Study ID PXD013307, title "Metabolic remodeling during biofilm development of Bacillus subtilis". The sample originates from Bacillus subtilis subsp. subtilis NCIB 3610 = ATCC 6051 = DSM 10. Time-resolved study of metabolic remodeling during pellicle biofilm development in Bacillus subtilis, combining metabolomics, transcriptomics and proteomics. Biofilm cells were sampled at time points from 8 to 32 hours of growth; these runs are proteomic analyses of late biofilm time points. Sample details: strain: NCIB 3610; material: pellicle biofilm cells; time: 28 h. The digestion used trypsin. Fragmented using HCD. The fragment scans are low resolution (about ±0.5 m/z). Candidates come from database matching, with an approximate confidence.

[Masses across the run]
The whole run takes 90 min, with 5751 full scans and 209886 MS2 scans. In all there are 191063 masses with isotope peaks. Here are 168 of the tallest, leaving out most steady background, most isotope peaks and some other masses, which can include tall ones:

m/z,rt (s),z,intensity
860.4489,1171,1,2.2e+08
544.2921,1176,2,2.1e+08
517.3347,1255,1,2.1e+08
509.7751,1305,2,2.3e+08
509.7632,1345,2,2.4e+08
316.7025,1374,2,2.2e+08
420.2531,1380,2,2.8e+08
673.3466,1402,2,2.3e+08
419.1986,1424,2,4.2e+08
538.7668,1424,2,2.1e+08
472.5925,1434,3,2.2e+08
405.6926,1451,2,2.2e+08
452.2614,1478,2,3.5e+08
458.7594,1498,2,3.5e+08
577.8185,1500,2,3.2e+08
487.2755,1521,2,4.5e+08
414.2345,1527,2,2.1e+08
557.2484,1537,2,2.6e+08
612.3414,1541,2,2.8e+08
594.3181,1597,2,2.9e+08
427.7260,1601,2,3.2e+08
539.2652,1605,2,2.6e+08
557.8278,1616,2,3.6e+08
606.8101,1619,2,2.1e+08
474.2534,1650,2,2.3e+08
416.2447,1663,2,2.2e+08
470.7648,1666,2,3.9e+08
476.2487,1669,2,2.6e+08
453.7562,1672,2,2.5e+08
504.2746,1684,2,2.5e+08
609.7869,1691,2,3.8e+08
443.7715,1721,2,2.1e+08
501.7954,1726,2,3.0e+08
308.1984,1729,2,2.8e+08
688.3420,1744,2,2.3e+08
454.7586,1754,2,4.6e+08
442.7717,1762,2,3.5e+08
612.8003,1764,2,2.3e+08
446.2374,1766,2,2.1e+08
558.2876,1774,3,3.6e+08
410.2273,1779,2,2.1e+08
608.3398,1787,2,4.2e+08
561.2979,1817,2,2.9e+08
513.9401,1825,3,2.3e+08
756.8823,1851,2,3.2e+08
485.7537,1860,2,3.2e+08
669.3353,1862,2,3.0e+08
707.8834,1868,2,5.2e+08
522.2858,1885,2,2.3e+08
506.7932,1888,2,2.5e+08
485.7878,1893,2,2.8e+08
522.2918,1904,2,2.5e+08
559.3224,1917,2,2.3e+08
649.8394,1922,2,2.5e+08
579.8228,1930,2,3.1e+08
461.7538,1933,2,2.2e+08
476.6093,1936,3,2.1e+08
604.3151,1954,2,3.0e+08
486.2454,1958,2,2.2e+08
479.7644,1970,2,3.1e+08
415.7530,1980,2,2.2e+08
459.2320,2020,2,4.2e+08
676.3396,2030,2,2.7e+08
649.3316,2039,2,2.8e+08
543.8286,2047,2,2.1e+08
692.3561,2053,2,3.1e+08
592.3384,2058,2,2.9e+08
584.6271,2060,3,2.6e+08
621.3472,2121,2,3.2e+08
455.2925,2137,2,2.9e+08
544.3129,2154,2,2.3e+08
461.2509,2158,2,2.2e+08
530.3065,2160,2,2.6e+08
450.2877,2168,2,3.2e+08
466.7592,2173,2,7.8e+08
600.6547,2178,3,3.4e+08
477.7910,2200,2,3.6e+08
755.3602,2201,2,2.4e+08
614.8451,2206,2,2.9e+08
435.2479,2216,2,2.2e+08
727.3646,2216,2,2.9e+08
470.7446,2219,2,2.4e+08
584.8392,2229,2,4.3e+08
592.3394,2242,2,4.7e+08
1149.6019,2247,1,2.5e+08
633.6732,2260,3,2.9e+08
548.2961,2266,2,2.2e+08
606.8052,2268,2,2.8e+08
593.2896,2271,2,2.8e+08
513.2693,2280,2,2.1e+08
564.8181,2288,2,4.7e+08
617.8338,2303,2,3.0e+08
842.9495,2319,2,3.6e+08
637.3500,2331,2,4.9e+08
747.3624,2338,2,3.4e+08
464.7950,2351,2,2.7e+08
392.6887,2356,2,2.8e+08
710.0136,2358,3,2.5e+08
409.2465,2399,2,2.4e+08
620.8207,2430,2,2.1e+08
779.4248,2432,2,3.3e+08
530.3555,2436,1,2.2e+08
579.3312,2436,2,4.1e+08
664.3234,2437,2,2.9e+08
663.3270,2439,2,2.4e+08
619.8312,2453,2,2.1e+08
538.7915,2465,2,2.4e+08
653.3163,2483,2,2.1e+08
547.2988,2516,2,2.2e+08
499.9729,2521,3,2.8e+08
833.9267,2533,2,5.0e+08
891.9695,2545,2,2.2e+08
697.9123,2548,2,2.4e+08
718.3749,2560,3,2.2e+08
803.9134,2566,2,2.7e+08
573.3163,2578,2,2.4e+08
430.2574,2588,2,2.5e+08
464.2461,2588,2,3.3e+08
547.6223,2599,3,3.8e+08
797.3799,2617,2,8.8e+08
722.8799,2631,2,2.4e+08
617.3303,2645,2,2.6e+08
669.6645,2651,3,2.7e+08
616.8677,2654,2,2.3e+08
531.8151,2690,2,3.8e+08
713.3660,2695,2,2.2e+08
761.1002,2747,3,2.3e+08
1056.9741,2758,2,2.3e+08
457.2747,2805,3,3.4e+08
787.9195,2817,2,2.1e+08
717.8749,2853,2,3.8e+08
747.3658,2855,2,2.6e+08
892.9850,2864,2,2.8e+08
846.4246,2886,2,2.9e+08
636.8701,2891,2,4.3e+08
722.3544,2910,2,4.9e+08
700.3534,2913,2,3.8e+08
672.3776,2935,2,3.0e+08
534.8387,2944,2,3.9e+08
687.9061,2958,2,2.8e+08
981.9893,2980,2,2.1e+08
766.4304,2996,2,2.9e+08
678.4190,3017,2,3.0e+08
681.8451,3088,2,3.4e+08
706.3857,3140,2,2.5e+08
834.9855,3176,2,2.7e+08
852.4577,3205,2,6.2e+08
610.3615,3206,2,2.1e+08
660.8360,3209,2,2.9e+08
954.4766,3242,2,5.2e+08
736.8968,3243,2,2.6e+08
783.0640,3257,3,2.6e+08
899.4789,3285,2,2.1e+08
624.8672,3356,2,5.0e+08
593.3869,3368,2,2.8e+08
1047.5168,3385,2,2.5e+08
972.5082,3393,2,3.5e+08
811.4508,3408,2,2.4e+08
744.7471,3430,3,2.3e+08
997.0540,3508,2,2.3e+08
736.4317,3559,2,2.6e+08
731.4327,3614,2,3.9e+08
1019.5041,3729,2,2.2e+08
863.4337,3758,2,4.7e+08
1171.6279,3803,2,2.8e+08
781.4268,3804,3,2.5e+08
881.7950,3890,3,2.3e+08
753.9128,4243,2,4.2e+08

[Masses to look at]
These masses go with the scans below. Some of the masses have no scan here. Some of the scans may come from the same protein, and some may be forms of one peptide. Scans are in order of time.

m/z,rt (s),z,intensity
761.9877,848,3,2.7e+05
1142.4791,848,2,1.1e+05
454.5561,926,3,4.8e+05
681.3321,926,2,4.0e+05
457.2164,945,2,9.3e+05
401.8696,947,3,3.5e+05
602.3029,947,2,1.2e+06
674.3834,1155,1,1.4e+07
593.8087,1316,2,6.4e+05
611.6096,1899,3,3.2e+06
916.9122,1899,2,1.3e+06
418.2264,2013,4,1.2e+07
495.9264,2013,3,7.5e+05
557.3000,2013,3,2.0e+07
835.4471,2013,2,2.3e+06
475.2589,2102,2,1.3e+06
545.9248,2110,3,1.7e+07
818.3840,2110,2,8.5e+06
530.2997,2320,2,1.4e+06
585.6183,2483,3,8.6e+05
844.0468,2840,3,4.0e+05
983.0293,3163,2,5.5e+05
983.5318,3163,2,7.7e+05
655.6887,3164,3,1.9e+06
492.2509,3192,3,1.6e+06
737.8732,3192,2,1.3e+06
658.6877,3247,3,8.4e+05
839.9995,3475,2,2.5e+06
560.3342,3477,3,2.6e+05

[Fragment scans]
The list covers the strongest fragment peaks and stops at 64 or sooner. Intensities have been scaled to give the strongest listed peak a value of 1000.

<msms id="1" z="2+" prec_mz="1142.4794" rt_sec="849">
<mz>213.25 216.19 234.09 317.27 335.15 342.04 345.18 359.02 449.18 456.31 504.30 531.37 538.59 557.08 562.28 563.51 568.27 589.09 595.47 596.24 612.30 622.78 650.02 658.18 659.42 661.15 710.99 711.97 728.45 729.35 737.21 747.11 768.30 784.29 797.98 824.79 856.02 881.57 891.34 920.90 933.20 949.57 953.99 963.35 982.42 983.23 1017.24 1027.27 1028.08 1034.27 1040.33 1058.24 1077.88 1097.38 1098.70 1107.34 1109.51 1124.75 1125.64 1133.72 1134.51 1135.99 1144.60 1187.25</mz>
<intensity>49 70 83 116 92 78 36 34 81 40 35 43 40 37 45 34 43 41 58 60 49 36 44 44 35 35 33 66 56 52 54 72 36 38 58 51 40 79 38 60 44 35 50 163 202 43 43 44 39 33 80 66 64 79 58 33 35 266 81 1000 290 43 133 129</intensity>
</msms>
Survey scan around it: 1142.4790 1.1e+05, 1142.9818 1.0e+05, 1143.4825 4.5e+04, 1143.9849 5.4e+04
Sequence: ETESQTASSHEDTGSSSNNTSK
Match confidence: near certain
Other possibilities: -
From: Uncharacterized membrane protein YttA (yttA, Q795Q5)
Matched peaks:
y2+ 234.09
y3+ 335.15
b3-H2O+ 342.04
y4+ 449.18
b5-H2O+ 557.08
b6-H2O+ 658.18
y7+ 737.21
b7+ 747.11
y19++ 963.35
y10+ 982.42
y10+ isotope 983.23
b10-H2O+ 1040.33
b10+ 1058.24
y11+ 1097.38
parent-H2O++ 1133.72
b11+ 1187.25

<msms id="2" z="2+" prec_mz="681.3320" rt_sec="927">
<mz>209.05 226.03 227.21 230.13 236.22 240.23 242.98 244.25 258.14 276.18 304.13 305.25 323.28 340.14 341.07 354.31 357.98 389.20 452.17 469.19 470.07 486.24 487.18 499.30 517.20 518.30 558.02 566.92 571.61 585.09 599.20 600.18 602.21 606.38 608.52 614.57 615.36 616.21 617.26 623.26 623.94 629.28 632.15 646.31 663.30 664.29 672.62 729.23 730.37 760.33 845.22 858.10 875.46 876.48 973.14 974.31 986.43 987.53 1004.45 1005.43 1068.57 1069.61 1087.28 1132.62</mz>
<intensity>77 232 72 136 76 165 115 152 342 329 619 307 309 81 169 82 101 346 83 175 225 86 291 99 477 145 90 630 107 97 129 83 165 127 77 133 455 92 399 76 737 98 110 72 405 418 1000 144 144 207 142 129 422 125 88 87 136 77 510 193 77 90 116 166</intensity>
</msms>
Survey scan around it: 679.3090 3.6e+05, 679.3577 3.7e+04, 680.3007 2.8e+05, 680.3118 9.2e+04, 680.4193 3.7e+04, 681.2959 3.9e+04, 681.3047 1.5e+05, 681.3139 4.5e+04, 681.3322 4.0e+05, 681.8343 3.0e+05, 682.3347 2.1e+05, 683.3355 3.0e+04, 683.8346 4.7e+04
Sequence: DNKEDQDKLEK
Match confidence: near certain
Other possibilities: -
From: Uncharacterized membrane protein YttA (yttA, Q795Q5)
Matched peaks:
b2+ 230.13
y2+ 276.18
b3-H2O+ 340.14
b3-NH3+ 341.07
b3+ 357.98
y3+ 389.20
b4-H2O+ 469.19
b4-NH3+ 470.07
b4+ 487.18
y4-H2O+ 499.30
y4+ 517.20
y4+ isotope 518.30
y9++ 566.92
b5-NH3+ 585.09
b5+ 602.21
b10++ 608.52
y10++ 623.94
y5+ 632.15
parent-H2O++ 672.62
b6+ 730.37
y6+ 760.33
b7+ 845.22
y7+ 875.46
y7+ isotope 876.48
y8-H2O+ 986.43
y8+ 1004.45
y8+ isotope 1005.43
b9-H2O+ 1068.57
y9+ 1132.62

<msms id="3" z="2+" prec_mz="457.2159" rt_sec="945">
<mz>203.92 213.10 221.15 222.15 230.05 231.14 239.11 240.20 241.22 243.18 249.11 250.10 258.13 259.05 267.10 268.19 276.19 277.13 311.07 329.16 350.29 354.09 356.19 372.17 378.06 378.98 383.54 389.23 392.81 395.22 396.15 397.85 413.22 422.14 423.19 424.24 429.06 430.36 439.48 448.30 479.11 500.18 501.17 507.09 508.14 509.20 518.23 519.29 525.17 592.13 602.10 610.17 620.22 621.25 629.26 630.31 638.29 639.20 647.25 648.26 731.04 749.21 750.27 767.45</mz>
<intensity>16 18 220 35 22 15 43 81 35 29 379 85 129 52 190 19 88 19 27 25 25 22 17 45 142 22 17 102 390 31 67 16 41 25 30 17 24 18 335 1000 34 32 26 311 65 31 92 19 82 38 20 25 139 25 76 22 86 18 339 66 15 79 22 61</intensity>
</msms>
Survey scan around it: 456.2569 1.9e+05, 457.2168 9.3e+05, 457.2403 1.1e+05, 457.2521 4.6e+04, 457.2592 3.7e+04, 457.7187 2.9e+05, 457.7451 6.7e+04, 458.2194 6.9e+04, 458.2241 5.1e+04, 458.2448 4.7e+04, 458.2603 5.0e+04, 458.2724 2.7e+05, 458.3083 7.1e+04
Sequence: EHEELEK
Match confidence: near certain
Other possibilities: -
From: Uncharacterized membrane protein YttA (yttA, Q795Q5)
Matched peaks:
a2+ 239.11
b2-H2O+ 249.11
y2-H2O+ 258.13
b2+ 267.10
y2+ 276.19
y3-NH3+ 372.17
b3-H2O+ 378.06
b3-H2O+ isotope 378.98
y3+ 389.23
y6++ 392.81
b3+ 396.15
parent-H2O++ 448.30
y4-H2O+ 500.18
b4-H2O+ 507.09
b4-H2O+ isotope 508.14
y4+ 518.23
y4+ isotope 519.29
b4+ 525.17
b5-H2O+ 620.22
b5-H2O+ isotope 621.25
y5-H2O+ 629.26
b5+ 638.29
b5+ isotope 639.20
y5+ 647.25
y5+ isotope 648.26
b6-H2O+ 749.21
b6-H2O+ isotope 750.27

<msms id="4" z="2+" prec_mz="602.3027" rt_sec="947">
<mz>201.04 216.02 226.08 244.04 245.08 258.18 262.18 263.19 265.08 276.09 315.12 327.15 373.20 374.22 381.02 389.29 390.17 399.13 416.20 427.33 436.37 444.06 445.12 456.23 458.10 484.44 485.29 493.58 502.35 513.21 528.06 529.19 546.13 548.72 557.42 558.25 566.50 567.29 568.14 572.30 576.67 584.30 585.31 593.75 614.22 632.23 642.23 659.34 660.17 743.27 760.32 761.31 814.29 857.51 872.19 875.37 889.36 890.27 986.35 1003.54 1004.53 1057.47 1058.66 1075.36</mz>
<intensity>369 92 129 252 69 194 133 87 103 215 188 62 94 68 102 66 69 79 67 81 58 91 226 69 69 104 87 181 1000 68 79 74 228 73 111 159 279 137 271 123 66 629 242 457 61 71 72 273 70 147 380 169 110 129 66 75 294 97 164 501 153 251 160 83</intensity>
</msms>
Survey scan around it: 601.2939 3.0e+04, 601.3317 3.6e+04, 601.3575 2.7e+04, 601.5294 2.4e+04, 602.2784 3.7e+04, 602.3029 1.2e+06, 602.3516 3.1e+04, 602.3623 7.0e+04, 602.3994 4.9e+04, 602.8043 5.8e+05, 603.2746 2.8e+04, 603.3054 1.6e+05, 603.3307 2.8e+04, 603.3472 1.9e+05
Sequence: AENETLRQDK
Match confidence: near certain
Other possibilities: -
From: Uncharacterized membrane protein YttA (yttA, Q795Q5)
Matched peaks:
b2+ 201.04
y2-H2O+ 244.04
y2+ 262.18
b3+ 315.12
y3-NH3+ 373.20
y3+ 390.17
a4+ 416.20
y7-H2O++ 436.37
b4+ 444.06
y7++ 445.12
y8++ 502.35
b5-NH3+ 528.06
y4+ 546.13
y5-NH3+ 642.23
y5+ 659.34
y5+ isotope 660.17
y6+ 760.32
y6+ isotope 761.31
b7+ 814.29
y7+ 889.36
y7+ isotope 890.27
y8+ 1003.54
y8+ isotope 1004.53
b9+ 1057.47
b9+ isotope 1058.66

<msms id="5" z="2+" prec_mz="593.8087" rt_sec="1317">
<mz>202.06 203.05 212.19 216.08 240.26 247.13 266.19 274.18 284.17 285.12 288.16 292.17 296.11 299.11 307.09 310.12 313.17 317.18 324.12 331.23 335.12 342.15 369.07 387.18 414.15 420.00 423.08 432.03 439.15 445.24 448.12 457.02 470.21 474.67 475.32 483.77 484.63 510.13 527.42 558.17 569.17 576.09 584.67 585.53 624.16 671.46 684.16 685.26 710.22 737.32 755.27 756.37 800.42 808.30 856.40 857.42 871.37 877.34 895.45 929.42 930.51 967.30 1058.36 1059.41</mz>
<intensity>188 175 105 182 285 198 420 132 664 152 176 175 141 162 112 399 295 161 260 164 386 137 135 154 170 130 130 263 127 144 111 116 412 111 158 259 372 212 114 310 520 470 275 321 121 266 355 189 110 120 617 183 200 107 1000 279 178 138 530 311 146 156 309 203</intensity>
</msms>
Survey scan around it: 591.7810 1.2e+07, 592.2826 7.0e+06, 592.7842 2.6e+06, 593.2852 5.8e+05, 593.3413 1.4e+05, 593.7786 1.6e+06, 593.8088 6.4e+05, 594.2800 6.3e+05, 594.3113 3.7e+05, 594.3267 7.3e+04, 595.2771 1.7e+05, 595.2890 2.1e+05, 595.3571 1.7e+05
Sequence: KYSALNAEYK
Match confidence: near certain
Other possibilities: -
From: Uncharacterized membrane protein YttA (yttA, Q795Q5)
Matched peaks:
b2-H2O+ 274.18
b2+ 292.17
y2+ 310.12
b4-H2O+ 432.03
y3+ 439.15
y8++ 448.12
y4+ 510.13
parent-H2O++ 584.67
parent-NH3++ 585.53
y5+ 624.16
y6+ 737.32
y7+ 808.30
b8+ 877.34
y8+ 895.45
y9+ 1058.36
y9+ isotope 1059.41

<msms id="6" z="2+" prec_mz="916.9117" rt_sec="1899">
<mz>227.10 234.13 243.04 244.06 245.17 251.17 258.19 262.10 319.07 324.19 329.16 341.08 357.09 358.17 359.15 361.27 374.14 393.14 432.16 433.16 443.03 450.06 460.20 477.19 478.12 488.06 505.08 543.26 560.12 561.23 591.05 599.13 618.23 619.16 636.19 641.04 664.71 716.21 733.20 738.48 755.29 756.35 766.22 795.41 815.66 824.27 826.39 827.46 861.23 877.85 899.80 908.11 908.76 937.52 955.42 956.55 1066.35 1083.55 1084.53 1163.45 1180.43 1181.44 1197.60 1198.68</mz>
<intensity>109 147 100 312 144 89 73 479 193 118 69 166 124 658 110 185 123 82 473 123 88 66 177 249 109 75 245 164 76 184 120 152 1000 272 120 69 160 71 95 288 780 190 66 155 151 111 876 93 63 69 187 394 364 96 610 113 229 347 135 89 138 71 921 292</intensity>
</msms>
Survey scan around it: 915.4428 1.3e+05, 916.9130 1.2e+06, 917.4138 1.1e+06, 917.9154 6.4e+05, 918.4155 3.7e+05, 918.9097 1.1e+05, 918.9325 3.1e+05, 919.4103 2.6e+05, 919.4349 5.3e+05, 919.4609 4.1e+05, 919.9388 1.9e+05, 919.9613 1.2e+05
Sequence: WGNFMNQEAHGEAVSR
Match confidence: near certain
Other possibilities: -
From: Phosphatidylglycerol--prolipoprotein diacylglyceryl transferase (lgt, O34752)
Matched peaks:
b2+ 244.06
y2+ 262.10
b3-NH3+ 341.08
b3+ 358.17
b3+ isotope 359.15
y3+ 361.27
y4+ 432.16
y4+ isotope 433.16
a4+ 477.19
b4-NH3+ 488.06
b4+ 505.08
y5-H2O+ 543.26
y5+ 561.23
y6+ 618.23
b5+ 636.19
y12++ 664.71
b6-NH3+ 733.20
y13++ 738.48
y7+ 755.29
y7+ isotope 756.35
y14++ 795.41
y8+ 826.39
y8+ isotope 827.46
b7-NH3+ 861.23
parent-H2O++ 908.11
parent-NH3++ 908.76
y9+ 955.42
y9+ isotope 956.55
y10+ 1083.55
y10+ isotope 1084.53
y11+ 1197.60
y11+ isotope 1198.68

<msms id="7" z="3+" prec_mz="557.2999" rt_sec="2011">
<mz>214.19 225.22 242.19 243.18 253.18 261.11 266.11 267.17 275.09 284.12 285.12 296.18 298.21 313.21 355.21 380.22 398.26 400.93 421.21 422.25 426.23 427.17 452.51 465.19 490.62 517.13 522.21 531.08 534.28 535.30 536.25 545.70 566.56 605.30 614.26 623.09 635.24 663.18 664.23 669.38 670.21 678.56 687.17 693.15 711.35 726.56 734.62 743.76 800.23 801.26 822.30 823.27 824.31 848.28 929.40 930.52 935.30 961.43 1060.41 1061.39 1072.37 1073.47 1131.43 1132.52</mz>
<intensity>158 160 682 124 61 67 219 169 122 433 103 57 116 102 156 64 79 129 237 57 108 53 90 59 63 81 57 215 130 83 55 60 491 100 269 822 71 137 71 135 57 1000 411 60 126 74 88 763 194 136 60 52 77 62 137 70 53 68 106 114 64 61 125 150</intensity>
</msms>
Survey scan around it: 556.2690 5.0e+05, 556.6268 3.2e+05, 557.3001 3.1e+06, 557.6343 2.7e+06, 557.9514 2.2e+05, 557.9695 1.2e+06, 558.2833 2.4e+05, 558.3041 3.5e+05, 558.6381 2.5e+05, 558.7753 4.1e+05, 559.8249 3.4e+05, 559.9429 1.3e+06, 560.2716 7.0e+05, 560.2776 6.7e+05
Sequence: ALLQLAMEHEIHHK
Match confidence: near certain
Other possibilities: -
From: Uncharacterized protein YjoA (yjoA, O34334)
Matched peaks:
y2-H2O+ 266.11
y2+ 284.12
b3+ 298.21
a4+ 398.26
y6++ 400.93
y3+ 421.21
y3+ isotope 422.25
b4+ 426.23
y7++ 465.19
y8++ 531.08
y4+ 534.28
y9++ 566.56
y10-NH3++ or y10-H2O++ 614.26
y10++ 623.09
y5+ 663.18
y5+ isotope 664.23
y11++ 687.17
y12++ 743.76
y6+ or y13++ 800.23
y7+ 929.40
y7+ isotope 930.52
y8+ 1060.41
y9+ 1131.43

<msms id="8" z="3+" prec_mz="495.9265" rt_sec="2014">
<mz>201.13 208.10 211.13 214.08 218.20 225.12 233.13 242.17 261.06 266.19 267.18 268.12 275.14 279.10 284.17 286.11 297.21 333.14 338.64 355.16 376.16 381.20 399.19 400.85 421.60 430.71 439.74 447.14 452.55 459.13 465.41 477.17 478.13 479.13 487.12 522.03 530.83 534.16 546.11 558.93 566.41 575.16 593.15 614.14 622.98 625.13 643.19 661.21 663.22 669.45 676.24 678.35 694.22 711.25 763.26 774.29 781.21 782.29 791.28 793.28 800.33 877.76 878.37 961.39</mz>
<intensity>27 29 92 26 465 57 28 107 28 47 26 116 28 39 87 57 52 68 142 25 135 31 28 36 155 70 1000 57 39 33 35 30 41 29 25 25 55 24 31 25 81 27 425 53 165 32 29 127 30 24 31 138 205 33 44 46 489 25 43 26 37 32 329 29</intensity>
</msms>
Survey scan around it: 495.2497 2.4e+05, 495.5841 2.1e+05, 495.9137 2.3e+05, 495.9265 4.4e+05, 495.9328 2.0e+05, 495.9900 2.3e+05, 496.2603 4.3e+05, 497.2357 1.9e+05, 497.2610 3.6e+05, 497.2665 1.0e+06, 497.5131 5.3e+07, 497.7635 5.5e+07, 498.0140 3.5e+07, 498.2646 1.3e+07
Relative to scan 7, this peptide measures about 184.12 Da lighter. The two peak together, so the shorter may have broken off the longer in the ion source. Shared peaks include scan 7's y2+, y5+, y6++, y7++, y8++, y9++ and y10++. Moved by the same mass: scan 7's b4+ to 242.17 (b2+ here).
Sequence: LQLAMEHEIHHK
Match confidence: near certain
Other possibilities: -
From: Uncharacterized protein YjoA (yjoA, O34334)
Matched peaks:
y3++ 211.13
b2+ 242.17
y2+ 284.17
b3+ 355.16
y6++ 400.85
y7++ 465.41
y8++ 530.83
y9++ 566.41
b10-H2O++ 593.15
y10++ 622.98
b11-H2O++ 661.21
y5+ 663.22
y6+ 800.33

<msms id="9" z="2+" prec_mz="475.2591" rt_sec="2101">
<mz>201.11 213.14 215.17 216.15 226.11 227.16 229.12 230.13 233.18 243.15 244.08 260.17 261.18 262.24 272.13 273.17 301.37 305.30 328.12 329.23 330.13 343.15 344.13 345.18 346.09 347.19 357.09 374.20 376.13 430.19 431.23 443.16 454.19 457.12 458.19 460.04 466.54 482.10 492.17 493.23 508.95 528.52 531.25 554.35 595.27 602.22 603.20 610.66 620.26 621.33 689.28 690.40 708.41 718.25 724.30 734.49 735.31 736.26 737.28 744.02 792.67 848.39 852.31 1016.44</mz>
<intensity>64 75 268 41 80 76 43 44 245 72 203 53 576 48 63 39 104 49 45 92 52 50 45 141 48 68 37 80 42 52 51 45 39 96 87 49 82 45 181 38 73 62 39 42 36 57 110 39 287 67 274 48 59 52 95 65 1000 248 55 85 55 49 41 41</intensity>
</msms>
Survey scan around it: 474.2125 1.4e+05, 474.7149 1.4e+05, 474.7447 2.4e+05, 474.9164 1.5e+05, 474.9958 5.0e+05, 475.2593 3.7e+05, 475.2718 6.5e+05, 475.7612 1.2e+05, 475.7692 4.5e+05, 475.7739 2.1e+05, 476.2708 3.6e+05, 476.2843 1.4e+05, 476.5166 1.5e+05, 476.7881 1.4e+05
Sequence: TLDQFGIR
Match confidence: very likely
Other possibilities: -
From: Probable UbiX-like flavin prenyltransferase (bsdB, P94404)
Matched peaks:
b2+ 215.17
y3-NH3+ 328.12
b3+ 330.13
y3+ 345.18
a4+ 430.19
b4+ 458.19
parent-H2O++ 466.54
y4+ 492.17
y4+ isotope 493.23
y5-NH3+ 603.20
y5+ 620.26
y5+ isotope 621.33
y6-NH3+ 718.25
y6+ 735.31
y6+ isotope 736.26
y7+ 848.39

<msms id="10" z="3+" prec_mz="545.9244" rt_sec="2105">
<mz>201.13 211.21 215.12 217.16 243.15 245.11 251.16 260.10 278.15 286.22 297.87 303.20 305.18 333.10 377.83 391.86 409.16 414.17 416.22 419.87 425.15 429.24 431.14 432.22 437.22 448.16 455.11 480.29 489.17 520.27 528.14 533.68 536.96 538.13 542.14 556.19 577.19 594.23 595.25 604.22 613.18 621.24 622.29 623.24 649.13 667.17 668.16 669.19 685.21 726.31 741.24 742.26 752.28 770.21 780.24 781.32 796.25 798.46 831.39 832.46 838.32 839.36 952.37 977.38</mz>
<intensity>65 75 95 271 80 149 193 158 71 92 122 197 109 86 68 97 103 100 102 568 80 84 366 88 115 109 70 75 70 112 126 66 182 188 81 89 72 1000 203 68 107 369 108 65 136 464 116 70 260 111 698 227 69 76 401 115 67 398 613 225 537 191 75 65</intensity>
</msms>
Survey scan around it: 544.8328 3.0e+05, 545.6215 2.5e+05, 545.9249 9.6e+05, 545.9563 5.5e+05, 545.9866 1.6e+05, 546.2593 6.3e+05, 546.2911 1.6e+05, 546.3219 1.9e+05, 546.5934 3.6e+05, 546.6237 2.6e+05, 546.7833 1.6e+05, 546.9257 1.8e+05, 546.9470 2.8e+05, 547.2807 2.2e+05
Sequence: EMGHTELPFYQQR
Match confidence: near certain
Other possibilities: -
From: Uncharacterized protein YjoA (yjoA, O34334)
Matched peaks:
y2+ 303.20
y3-NH3+ 414.17
y6++ 419.87
y3+ 431.14
y3+ isotope 432.22
b8++ 448.16
b4+ 455.11
a5+ 528.14
b5-H2O+ 538.13
b5+ 556.19
y4-NH3+ 577.19
y4+ 594.23
y4+ isotope 595.25
b11++ 667.17
b6+ 685.21
y5+ 741.24
y5+ isotope 742.26
b7-H2O+ 780.24
b7-H2O+ isotope 781.32
y6+ 838.32
y6+ isotope 839.36

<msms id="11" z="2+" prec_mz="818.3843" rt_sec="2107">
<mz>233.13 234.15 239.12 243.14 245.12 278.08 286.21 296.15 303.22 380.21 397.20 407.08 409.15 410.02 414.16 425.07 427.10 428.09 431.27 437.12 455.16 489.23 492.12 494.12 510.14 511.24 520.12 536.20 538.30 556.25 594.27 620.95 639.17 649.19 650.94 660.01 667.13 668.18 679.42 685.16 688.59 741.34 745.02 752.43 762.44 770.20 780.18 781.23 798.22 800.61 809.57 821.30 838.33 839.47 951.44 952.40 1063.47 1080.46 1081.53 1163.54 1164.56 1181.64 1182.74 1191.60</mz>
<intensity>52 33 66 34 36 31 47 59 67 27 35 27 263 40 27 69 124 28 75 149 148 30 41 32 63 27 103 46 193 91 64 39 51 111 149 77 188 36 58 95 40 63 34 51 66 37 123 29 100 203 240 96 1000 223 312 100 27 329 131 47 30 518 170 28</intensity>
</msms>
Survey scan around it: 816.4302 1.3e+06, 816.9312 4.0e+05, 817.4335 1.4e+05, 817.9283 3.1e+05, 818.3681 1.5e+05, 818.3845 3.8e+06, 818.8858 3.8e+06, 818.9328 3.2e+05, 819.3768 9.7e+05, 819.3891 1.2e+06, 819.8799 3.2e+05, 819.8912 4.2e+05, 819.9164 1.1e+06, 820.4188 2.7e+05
Same neutral mass as scan 10, in a different charge state and at about the same time. Recurring here: that scan's b4+, b5+, b6+, y2+, y3+, y4+, y5+ and y6+.
Sequence: EMGHTELPFYQQR
Match confidence: near certain
Other possibilities: -
From: Uncharacterized protein YjoA (yjoA, O34334)
Matched peaks:
a2+ 233.13
b2-H2O+ 243.14
y2+ 303.22
y3-NH3+ 414.16
a4+ 427.10
y3+ 431.27
b4-H2O+ 437.12
b4+ 455.16
b5+ 556.25
y4+ 594.27
y10-H2O++ 650.94
b6-H2O+ or b11++ 667.13
b6+ 685.16
y5+ 741.34
b7-H2O+ 780.18
b7-H2O+ isotope 781.23
b7+ 798.22
parent-H2O++ 809.57
y6-NH3+ 821.30
y6+ 838.33
y6+ isotope 839.47
y7+ 951.44
y7+ isotope 952.40
y8-NH3+ 1063.47
y8+ 1080.46
y8+ isotope 1081.53
y9-H2O+ 1163.54
y9+ 1181.64
y9+ isotope 1182.74

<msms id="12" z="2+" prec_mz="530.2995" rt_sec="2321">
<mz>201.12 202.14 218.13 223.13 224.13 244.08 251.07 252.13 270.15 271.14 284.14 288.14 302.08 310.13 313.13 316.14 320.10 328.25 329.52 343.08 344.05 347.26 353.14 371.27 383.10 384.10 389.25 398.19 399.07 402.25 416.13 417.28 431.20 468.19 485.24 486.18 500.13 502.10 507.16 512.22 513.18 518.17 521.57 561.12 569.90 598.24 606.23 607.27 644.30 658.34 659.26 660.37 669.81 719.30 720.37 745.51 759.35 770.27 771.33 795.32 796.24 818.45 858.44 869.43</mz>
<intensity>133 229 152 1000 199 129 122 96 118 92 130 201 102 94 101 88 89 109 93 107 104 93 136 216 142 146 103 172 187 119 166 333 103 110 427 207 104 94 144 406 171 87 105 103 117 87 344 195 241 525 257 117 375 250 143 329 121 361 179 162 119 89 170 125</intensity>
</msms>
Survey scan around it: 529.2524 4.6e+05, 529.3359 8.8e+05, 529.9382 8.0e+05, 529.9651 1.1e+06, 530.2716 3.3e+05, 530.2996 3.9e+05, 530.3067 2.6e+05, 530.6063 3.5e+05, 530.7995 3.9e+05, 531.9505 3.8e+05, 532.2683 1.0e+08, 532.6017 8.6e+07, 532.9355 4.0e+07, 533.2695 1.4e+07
Sequence: SLSNKQLNR
Match confidence: very likely
Other possibilities: -
From: IS21-like element helper ATPase IstB (istB, A0AAX3RQQ4)
Matched peaks:
b2+ 201.12
b3-H2O+ 270.15
b3+ 288.14
b4-H2O+ or y3-H2O+ 384.10
y3+ or b4+ 402.25
b5-H2O+ 512.22
b5-H2O+ isotope 513.18
y5+ 658.34
y5+ isotope 659.26

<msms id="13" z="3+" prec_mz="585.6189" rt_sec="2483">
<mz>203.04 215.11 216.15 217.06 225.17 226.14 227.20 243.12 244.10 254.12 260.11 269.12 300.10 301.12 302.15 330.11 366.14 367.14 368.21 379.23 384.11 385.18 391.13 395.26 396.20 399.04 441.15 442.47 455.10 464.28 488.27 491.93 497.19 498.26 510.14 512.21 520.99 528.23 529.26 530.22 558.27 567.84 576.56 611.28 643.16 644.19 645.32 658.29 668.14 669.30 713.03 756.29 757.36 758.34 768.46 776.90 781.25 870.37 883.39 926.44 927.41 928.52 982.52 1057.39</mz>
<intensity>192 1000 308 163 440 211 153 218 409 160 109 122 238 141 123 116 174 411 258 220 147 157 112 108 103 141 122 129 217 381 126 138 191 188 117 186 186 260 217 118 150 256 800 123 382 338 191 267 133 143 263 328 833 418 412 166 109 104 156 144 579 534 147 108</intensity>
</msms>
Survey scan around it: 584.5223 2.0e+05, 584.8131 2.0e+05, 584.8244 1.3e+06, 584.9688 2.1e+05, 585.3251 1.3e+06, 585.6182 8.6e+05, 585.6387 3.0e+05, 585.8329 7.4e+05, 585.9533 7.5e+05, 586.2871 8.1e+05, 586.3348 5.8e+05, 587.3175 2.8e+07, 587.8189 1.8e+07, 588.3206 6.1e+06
Sequence: (+42.01)-C(+57.02)QSNQIVSHFLSHR
Match confidence: very likely
Other possibilities: -
From: Uncharacterized protein YjoA (yjoA, O34334)
Matched peaks:
b1+ 203.04
y9+++ 366.14
y3+ or y6++ 399.04
y7++ 442.47
y8++ 491.93
y4+ 512.21
y11++ 669.30
y12++ 713.03
b6-NH3+ 756.29
y13++ 776.90
y7+ 883.39
y8+ 982.52

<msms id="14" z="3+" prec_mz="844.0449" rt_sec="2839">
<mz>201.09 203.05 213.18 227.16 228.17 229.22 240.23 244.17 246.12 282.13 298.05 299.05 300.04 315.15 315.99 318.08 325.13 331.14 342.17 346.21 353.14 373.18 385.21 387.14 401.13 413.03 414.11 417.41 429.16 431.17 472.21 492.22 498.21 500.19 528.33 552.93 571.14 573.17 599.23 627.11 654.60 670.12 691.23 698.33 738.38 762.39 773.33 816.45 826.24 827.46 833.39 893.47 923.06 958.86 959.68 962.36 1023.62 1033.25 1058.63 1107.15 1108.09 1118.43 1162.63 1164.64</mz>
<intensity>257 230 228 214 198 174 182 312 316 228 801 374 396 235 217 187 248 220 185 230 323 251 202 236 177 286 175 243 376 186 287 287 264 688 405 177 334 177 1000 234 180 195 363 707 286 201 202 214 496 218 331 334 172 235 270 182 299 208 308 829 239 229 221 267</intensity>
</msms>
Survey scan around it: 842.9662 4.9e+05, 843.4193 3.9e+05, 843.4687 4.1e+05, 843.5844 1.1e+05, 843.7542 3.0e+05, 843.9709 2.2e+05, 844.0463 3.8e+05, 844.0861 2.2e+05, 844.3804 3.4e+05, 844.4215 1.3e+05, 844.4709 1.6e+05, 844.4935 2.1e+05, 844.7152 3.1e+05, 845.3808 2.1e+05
Sequence: TTDPAEMFC(+57.02)SVEEAEAAGYRAPK
Match confidence: near certain
Other possibilities: -
From: Uncharacterized membrane protein YttA (yttA, Q795Q5)
Matched peaks:
b2+ 203.05
y2+ 244.17
b3-H2O+ 300.04
y3+ 315.15
b3+ 318.08
y6++ 346.21
a4+ 387.14
y8++ 417.41
y6+ 691.23
y7+ 762.39
y8-NH3+ 816.45
y8+ 833.39
y17++ 958.86
y9+ 962.36
y19++ 1058.63
y20++ 1107.15
y11+ 1162.63
y21++ 1164.64

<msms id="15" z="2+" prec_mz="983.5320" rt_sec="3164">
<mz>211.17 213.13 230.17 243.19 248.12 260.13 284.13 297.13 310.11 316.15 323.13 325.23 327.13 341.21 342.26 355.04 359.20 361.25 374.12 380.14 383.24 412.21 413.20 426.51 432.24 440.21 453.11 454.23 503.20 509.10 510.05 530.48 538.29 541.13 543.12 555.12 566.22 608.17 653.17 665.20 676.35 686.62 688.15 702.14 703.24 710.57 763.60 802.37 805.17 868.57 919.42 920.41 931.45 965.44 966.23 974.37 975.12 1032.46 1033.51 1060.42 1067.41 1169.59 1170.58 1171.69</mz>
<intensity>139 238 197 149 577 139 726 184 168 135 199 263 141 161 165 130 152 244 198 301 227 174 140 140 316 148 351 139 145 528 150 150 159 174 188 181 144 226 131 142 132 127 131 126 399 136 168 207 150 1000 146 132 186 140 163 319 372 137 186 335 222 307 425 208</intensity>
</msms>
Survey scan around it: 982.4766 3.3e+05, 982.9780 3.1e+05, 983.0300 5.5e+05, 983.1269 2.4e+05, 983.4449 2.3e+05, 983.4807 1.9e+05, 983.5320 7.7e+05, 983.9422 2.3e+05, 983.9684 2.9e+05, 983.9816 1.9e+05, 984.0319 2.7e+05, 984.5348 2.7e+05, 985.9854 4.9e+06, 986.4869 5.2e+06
Sequence: ETPLNQIHLEN(+0.98)MLALTK
Match confidence: toss-up
Other possibilities: ETPLNQIHLENMLALTK at M+1 [toss-up]
From: Probable UbiX-like flavin prenyltransferase (bsdB, P94404)
Matched peaks, assuming the first:
b2-H2O+ 213.13
y2-H2O+ 230.17
y2+ 248.12
b3-H2O+ 310.11
y3+ 361.25
y4+ 432.24
b5-NH3+ 538.29
b5+ 555.12
b6-H2O+ 665.20
y6+ 676.35
y13++ 763.60
y15++ 868.57
parent-H2O++ 974.37
y9+ 1033.51
y10+ 1170.58
y10+ isotope 1171.69

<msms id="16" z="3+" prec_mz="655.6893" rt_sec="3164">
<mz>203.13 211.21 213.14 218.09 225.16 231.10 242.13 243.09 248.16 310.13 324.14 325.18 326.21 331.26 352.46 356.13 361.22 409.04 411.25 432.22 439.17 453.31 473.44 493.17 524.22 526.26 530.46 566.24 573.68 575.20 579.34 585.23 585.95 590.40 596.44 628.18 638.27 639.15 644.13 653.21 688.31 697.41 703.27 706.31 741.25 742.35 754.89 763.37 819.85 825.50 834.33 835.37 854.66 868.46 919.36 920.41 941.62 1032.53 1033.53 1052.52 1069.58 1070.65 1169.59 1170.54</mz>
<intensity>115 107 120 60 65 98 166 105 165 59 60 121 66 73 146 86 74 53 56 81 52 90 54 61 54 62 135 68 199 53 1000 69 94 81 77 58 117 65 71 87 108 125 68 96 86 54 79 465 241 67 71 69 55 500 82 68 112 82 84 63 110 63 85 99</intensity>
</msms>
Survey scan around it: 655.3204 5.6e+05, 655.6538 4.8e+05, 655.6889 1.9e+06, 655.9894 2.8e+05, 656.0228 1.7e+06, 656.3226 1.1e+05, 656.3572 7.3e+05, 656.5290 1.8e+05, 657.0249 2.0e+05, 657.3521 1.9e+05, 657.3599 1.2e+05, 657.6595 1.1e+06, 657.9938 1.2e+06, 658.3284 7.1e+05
Sequence: ETPLNQIHLENMLALTK
Match confidence: near certain
Other possibilities: -
From: Probable UbiX-like flavin prenyltransferase (bsdB, P94404)
Matched peaks:
a2+ 203.13
b2-H2O+ 213.14
b2+ 231.10
y2+ 248.16
b3-H2O+ 310.13
y3+ 361.22
y4+ 432.22
y15+++ or b10-H2O++ 579.34
y10++ 585.23
y12++ 706.31
y13++ 763.37
y14++ 819.85
y15++ 868.46
y8+ 919.36
y9+ 1032.53
y10+ 1169.59

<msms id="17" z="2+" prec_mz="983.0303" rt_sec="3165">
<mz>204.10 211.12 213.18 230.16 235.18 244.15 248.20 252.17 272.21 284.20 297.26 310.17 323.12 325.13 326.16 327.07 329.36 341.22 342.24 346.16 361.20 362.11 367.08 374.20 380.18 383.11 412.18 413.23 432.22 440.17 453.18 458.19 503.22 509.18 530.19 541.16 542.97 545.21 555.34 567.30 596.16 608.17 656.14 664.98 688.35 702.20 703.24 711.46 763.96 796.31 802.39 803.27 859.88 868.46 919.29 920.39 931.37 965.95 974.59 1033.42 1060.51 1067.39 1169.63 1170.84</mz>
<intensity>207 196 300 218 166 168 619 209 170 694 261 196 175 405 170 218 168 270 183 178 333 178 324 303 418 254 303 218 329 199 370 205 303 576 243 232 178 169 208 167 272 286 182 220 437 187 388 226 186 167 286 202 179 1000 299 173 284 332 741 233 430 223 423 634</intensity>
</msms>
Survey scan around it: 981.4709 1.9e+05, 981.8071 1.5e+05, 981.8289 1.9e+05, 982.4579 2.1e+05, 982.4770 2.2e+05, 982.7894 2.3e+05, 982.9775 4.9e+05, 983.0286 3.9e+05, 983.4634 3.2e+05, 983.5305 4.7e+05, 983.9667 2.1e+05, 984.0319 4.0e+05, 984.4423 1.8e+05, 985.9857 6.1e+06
Same neutral mass as scan 16, at another charge and at about the same time. Recurring here: scan 16's y2+, y3+, y4+, y10+ and y15++.
Sequence: ETPLNQIHLENMLALTK
Match confidence: near certain
Other possibilities: -
From: Probable UbiX-like flavin prenyltransferase (bsdB, P94404)
Matched peaks:
y2-H2O+ 230.16
y2+ 248.20
b3-H2O+ 310.17
y3+ 361.20
y4+ 432.22
y5+ 545.21
b5+ 555.34
b7+ 796.31
y15++ 868.46
y10+ 1169.63

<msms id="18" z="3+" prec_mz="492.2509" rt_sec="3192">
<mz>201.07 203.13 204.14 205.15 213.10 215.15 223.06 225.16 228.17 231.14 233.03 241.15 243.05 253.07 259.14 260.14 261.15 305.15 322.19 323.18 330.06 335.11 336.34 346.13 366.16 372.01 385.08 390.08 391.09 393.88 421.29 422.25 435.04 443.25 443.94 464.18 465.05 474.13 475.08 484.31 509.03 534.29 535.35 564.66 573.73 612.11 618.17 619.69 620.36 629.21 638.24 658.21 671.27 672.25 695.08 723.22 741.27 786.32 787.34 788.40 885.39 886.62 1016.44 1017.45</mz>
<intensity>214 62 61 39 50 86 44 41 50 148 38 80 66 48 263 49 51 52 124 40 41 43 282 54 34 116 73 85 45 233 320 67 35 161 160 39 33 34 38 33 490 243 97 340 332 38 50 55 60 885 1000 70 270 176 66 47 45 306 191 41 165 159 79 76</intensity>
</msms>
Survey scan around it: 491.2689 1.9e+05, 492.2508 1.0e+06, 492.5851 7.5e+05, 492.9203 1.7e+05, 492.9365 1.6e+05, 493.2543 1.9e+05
Sequence: SLEEMVDHIVFR
Match confidence: near certain
Other possibilities: -
From: Probable UbiX-like flavin prenyltransferase (bsdB, P94404)
Matched peaks:
b2+ 201.07
y2-NH3+ 305.15
y2+ 322.19
b3+ 330.06
y5++ or b6-H2O++ 336.34
y6++ or b7-H2O++ 393.88
y3+ 421.29
y3+ isotope 422.25
y7++ 443.25
y8++ 509.03
y4+ 534.29
y4+ isotope 535.35
y9++ 573.73
y10++ 638.24
y5+ 671.27
y6+ 786.32
y6+ isotope 787.34
y7+ 885.39
y8+ 1016.44

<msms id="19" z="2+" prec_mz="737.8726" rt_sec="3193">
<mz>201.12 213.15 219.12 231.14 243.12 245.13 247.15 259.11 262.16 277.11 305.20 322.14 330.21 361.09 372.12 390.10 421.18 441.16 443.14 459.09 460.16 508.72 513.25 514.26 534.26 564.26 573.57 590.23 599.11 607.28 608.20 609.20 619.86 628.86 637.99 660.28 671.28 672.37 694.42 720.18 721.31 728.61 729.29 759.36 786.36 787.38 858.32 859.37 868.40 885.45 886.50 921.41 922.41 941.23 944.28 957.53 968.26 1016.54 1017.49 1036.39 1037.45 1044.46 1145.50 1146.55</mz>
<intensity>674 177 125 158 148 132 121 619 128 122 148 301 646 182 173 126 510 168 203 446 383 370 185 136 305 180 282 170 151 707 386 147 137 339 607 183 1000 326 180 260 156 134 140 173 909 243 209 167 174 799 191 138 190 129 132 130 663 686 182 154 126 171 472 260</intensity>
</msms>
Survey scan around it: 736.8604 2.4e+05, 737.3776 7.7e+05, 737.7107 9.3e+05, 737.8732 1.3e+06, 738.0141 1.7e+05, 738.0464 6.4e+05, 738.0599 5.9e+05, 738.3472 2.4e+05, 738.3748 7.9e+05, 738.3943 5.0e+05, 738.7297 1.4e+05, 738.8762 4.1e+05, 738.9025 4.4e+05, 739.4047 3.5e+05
The same neutral mass as scan 18, at another charge and at about the same time. The peaks in common include scan 18's y3+, y4+, y5+, y6+, y7+, y8+, y8++ and y10++.
Sequence: SLEEMVDHIVFR
Match confidence: near certain
Other possibilities: -
From: Probable UbiX-like flavin prenyltransferase (bsdB, P94404)
Matched peaks:
b2+ 201.12
y2+ 322.14
b3+ 330.21
y3+ 421.18
b4-H2O+ 441.16
b4+ 459.09
y8++ 508.72
y4+ 534.26
b5+ 590.23
y10++ 637.99
y5+ 671.28
y5+ isotope 672.37
y11++ 694.42
y6+ 786.36
y6+ isotope 787.38
y7-NH3+ 868.40
y7+ 885.45
y7+ isotope 886.50
b8+ 941.23
y8+ 1016.54
y8+ isotope 1017.49
b9-H2O+ 1036.39
b9-H2O+ isotope 1037.45
y9+ 1145.50
y9+ isotope 1146.55

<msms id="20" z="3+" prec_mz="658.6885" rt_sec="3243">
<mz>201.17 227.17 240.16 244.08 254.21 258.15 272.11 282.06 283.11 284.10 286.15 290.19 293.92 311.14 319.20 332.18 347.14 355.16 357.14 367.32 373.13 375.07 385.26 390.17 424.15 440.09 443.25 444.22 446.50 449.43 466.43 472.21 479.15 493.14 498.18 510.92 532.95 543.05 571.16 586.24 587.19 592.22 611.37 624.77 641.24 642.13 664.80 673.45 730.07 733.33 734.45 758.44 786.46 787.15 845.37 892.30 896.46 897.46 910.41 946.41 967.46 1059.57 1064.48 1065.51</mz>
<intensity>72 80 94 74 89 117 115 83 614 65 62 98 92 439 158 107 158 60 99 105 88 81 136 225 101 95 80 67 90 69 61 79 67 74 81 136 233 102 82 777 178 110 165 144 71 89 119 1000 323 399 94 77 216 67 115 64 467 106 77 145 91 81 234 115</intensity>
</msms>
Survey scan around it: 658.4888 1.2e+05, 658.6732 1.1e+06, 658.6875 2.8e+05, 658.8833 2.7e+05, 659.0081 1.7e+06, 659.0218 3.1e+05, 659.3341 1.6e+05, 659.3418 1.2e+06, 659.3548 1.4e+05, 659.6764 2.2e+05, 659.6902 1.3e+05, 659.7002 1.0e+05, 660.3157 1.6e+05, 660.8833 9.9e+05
Sequence: MGTIILPPMPAFYNRPR
Match confidence: very likely
Other possibilities: -
From: Probable UbiX-like flavin prenyltransferase (bsdB, P94404)
Matched peaks:
y2-H2O+ 254.21
y2+ or b3-H2O+ 272.11
b3+ 290.19
b4-H2O+ 385.26
y11+++ 449.43
b5-H2O+ 498.18
y8++ 510.92
b6-H2O+ 611.37
y10++ 624.77
y11++ 673.45
y12++ 730.07
y13++ 786.46

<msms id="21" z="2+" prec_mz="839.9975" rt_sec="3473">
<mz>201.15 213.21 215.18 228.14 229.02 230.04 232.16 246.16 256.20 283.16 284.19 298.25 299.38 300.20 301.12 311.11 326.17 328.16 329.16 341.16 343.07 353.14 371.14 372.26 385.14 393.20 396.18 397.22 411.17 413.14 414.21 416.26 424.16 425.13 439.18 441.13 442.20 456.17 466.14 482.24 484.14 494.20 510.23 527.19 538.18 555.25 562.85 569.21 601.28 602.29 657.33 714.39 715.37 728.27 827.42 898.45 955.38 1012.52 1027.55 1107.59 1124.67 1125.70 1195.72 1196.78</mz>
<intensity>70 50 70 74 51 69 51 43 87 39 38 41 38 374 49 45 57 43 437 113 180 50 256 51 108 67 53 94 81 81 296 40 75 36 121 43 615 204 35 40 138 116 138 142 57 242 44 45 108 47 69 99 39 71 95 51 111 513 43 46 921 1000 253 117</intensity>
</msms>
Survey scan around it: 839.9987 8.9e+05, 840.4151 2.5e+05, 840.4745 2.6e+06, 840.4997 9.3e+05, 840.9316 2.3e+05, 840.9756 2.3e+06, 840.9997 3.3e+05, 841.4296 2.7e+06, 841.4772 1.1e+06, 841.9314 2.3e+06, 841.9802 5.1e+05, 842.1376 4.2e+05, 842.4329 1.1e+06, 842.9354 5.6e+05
Sequence: LADIAAPSILLGQAIGR
Match confidence: near certain
Other possibilities: -
From: Phosphatidylglycerol--prolipoprotein diacylglyceryl transferase (lgt, O34752)
Matched peaks:
y2+ 232.16
b3+ 300.20
y3-NH3+ 328.16
a4+ 385.14
b4-NH3+ 396.18
b4+ 413.14
y8++ 414.21
y4+ 416.26
a5+ 456.17
b5-H2O+ 466.14
b5+ 484.14
a6+ or y5-NH3+ 527.19
b6+ 555.25
y11++ 562.85
y6+ 601.28
y6+ isotope 602.29
y7+ 714.39
y7+ isotope 715.37
y8+ 827.42
y10+ 1027.55
y11+ 1124.67
y12+ 1195.72
y12+ isotope 1196.78

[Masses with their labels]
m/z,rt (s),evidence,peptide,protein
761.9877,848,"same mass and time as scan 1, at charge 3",ETESQTASSHEDTGSSSNNTSK,yttA
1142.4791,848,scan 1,ETESQTASSHEDTGSSSNNTSK,yttA
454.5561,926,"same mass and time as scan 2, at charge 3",DNKEDQDKLEK,yttA
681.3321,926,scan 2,DNKEDQDKLEK,yttA
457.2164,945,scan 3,EHEELEK,yttA
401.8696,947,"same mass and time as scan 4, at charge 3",AENETLRQDK,yttA
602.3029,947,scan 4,AENETLRQDK,yttA
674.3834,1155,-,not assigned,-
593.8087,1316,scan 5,KYSALNAEYK,yttA
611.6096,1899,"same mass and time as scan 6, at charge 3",WGNFMNQEAHGEAVSR,lgt
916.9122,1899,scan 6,WGNFMNQEAHGEAVSR,lgt
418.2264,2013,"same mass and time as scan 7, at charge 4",ALLQLAMEHEIHHK,yjoA
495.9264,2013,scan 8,LQLAMEHEIHHK,yjoA
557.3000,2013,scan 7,ALLQLAMEHEIHHK,yjoA
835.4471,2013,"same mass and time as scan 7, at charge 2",ALLQLAMEHEIHHK,yjoA
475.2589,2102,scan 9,TLDQFGIR,bsdB
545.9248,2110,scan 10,EMGHTELPFYQQR,yjoA
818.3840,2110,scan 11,EMGHTELPFYQQR,yjoA
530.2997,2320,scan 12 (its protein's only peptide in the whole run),SLSNKQLNR,istB (rests on one peptide)
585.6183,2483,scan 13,(+42.01)-C(+57.02)QSNQIVSHFLSHR,yjoA
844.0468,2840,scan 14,TTDPAEMFC(+57.02)SVEEAEAAGYRAPK,yttA
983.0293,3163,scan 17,ETPLNQIHLENMLALTK,bsdB
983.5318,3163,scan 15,ETPLNQIHLEN(+0.98)MLALTK (uncertain),bsdB
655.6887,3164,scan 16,ETPLNQIHLENMLALTK,bsdB
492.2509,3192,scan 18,SLEEMVDHIVFR,bsdB
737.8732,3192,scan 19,SLEEMVDHIVFR,bsdB
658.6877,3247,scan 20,MGTIILPPMPAFYNRPR,bsdB
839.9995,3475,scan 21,LADIAAPSILLGQAIGR,lgt
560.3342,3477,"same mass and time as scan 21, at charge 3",LADIAAPSILLGQAIGR,lgt

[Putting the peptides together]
- Scans 1, 2, 3, 4, 5 and 14: 6 peptides of Uncharacterized membrane protein YttA (yttA, Q795Q5). These scans cover residues 70-79, 84-90, 104-114, 152-161, 170-191 and 225-247 of its 248 residues.
- Scans 6 and 21: 2 peptides of Phosphatidylglycerol--prolipoprotein diacylglyceryl transferase (lgt, O34752). These scans cover residues 121-153 of its 269 residues.
- Scans 7, 8, 10, 11 and 13: 4 peptides of Uncharacterized protein YjoA (yjoA, O34334). These scans cover residues 2-15, 119-132 and 141-153 of its 154 residues.
- Scans 9, 15, 16, 17, 18, 19 and 20: 4 peptides of Probable UbiX-like flavin prenyltransferase (bsdB, P94404). These scans cover residues 134-187 of its 204 residues.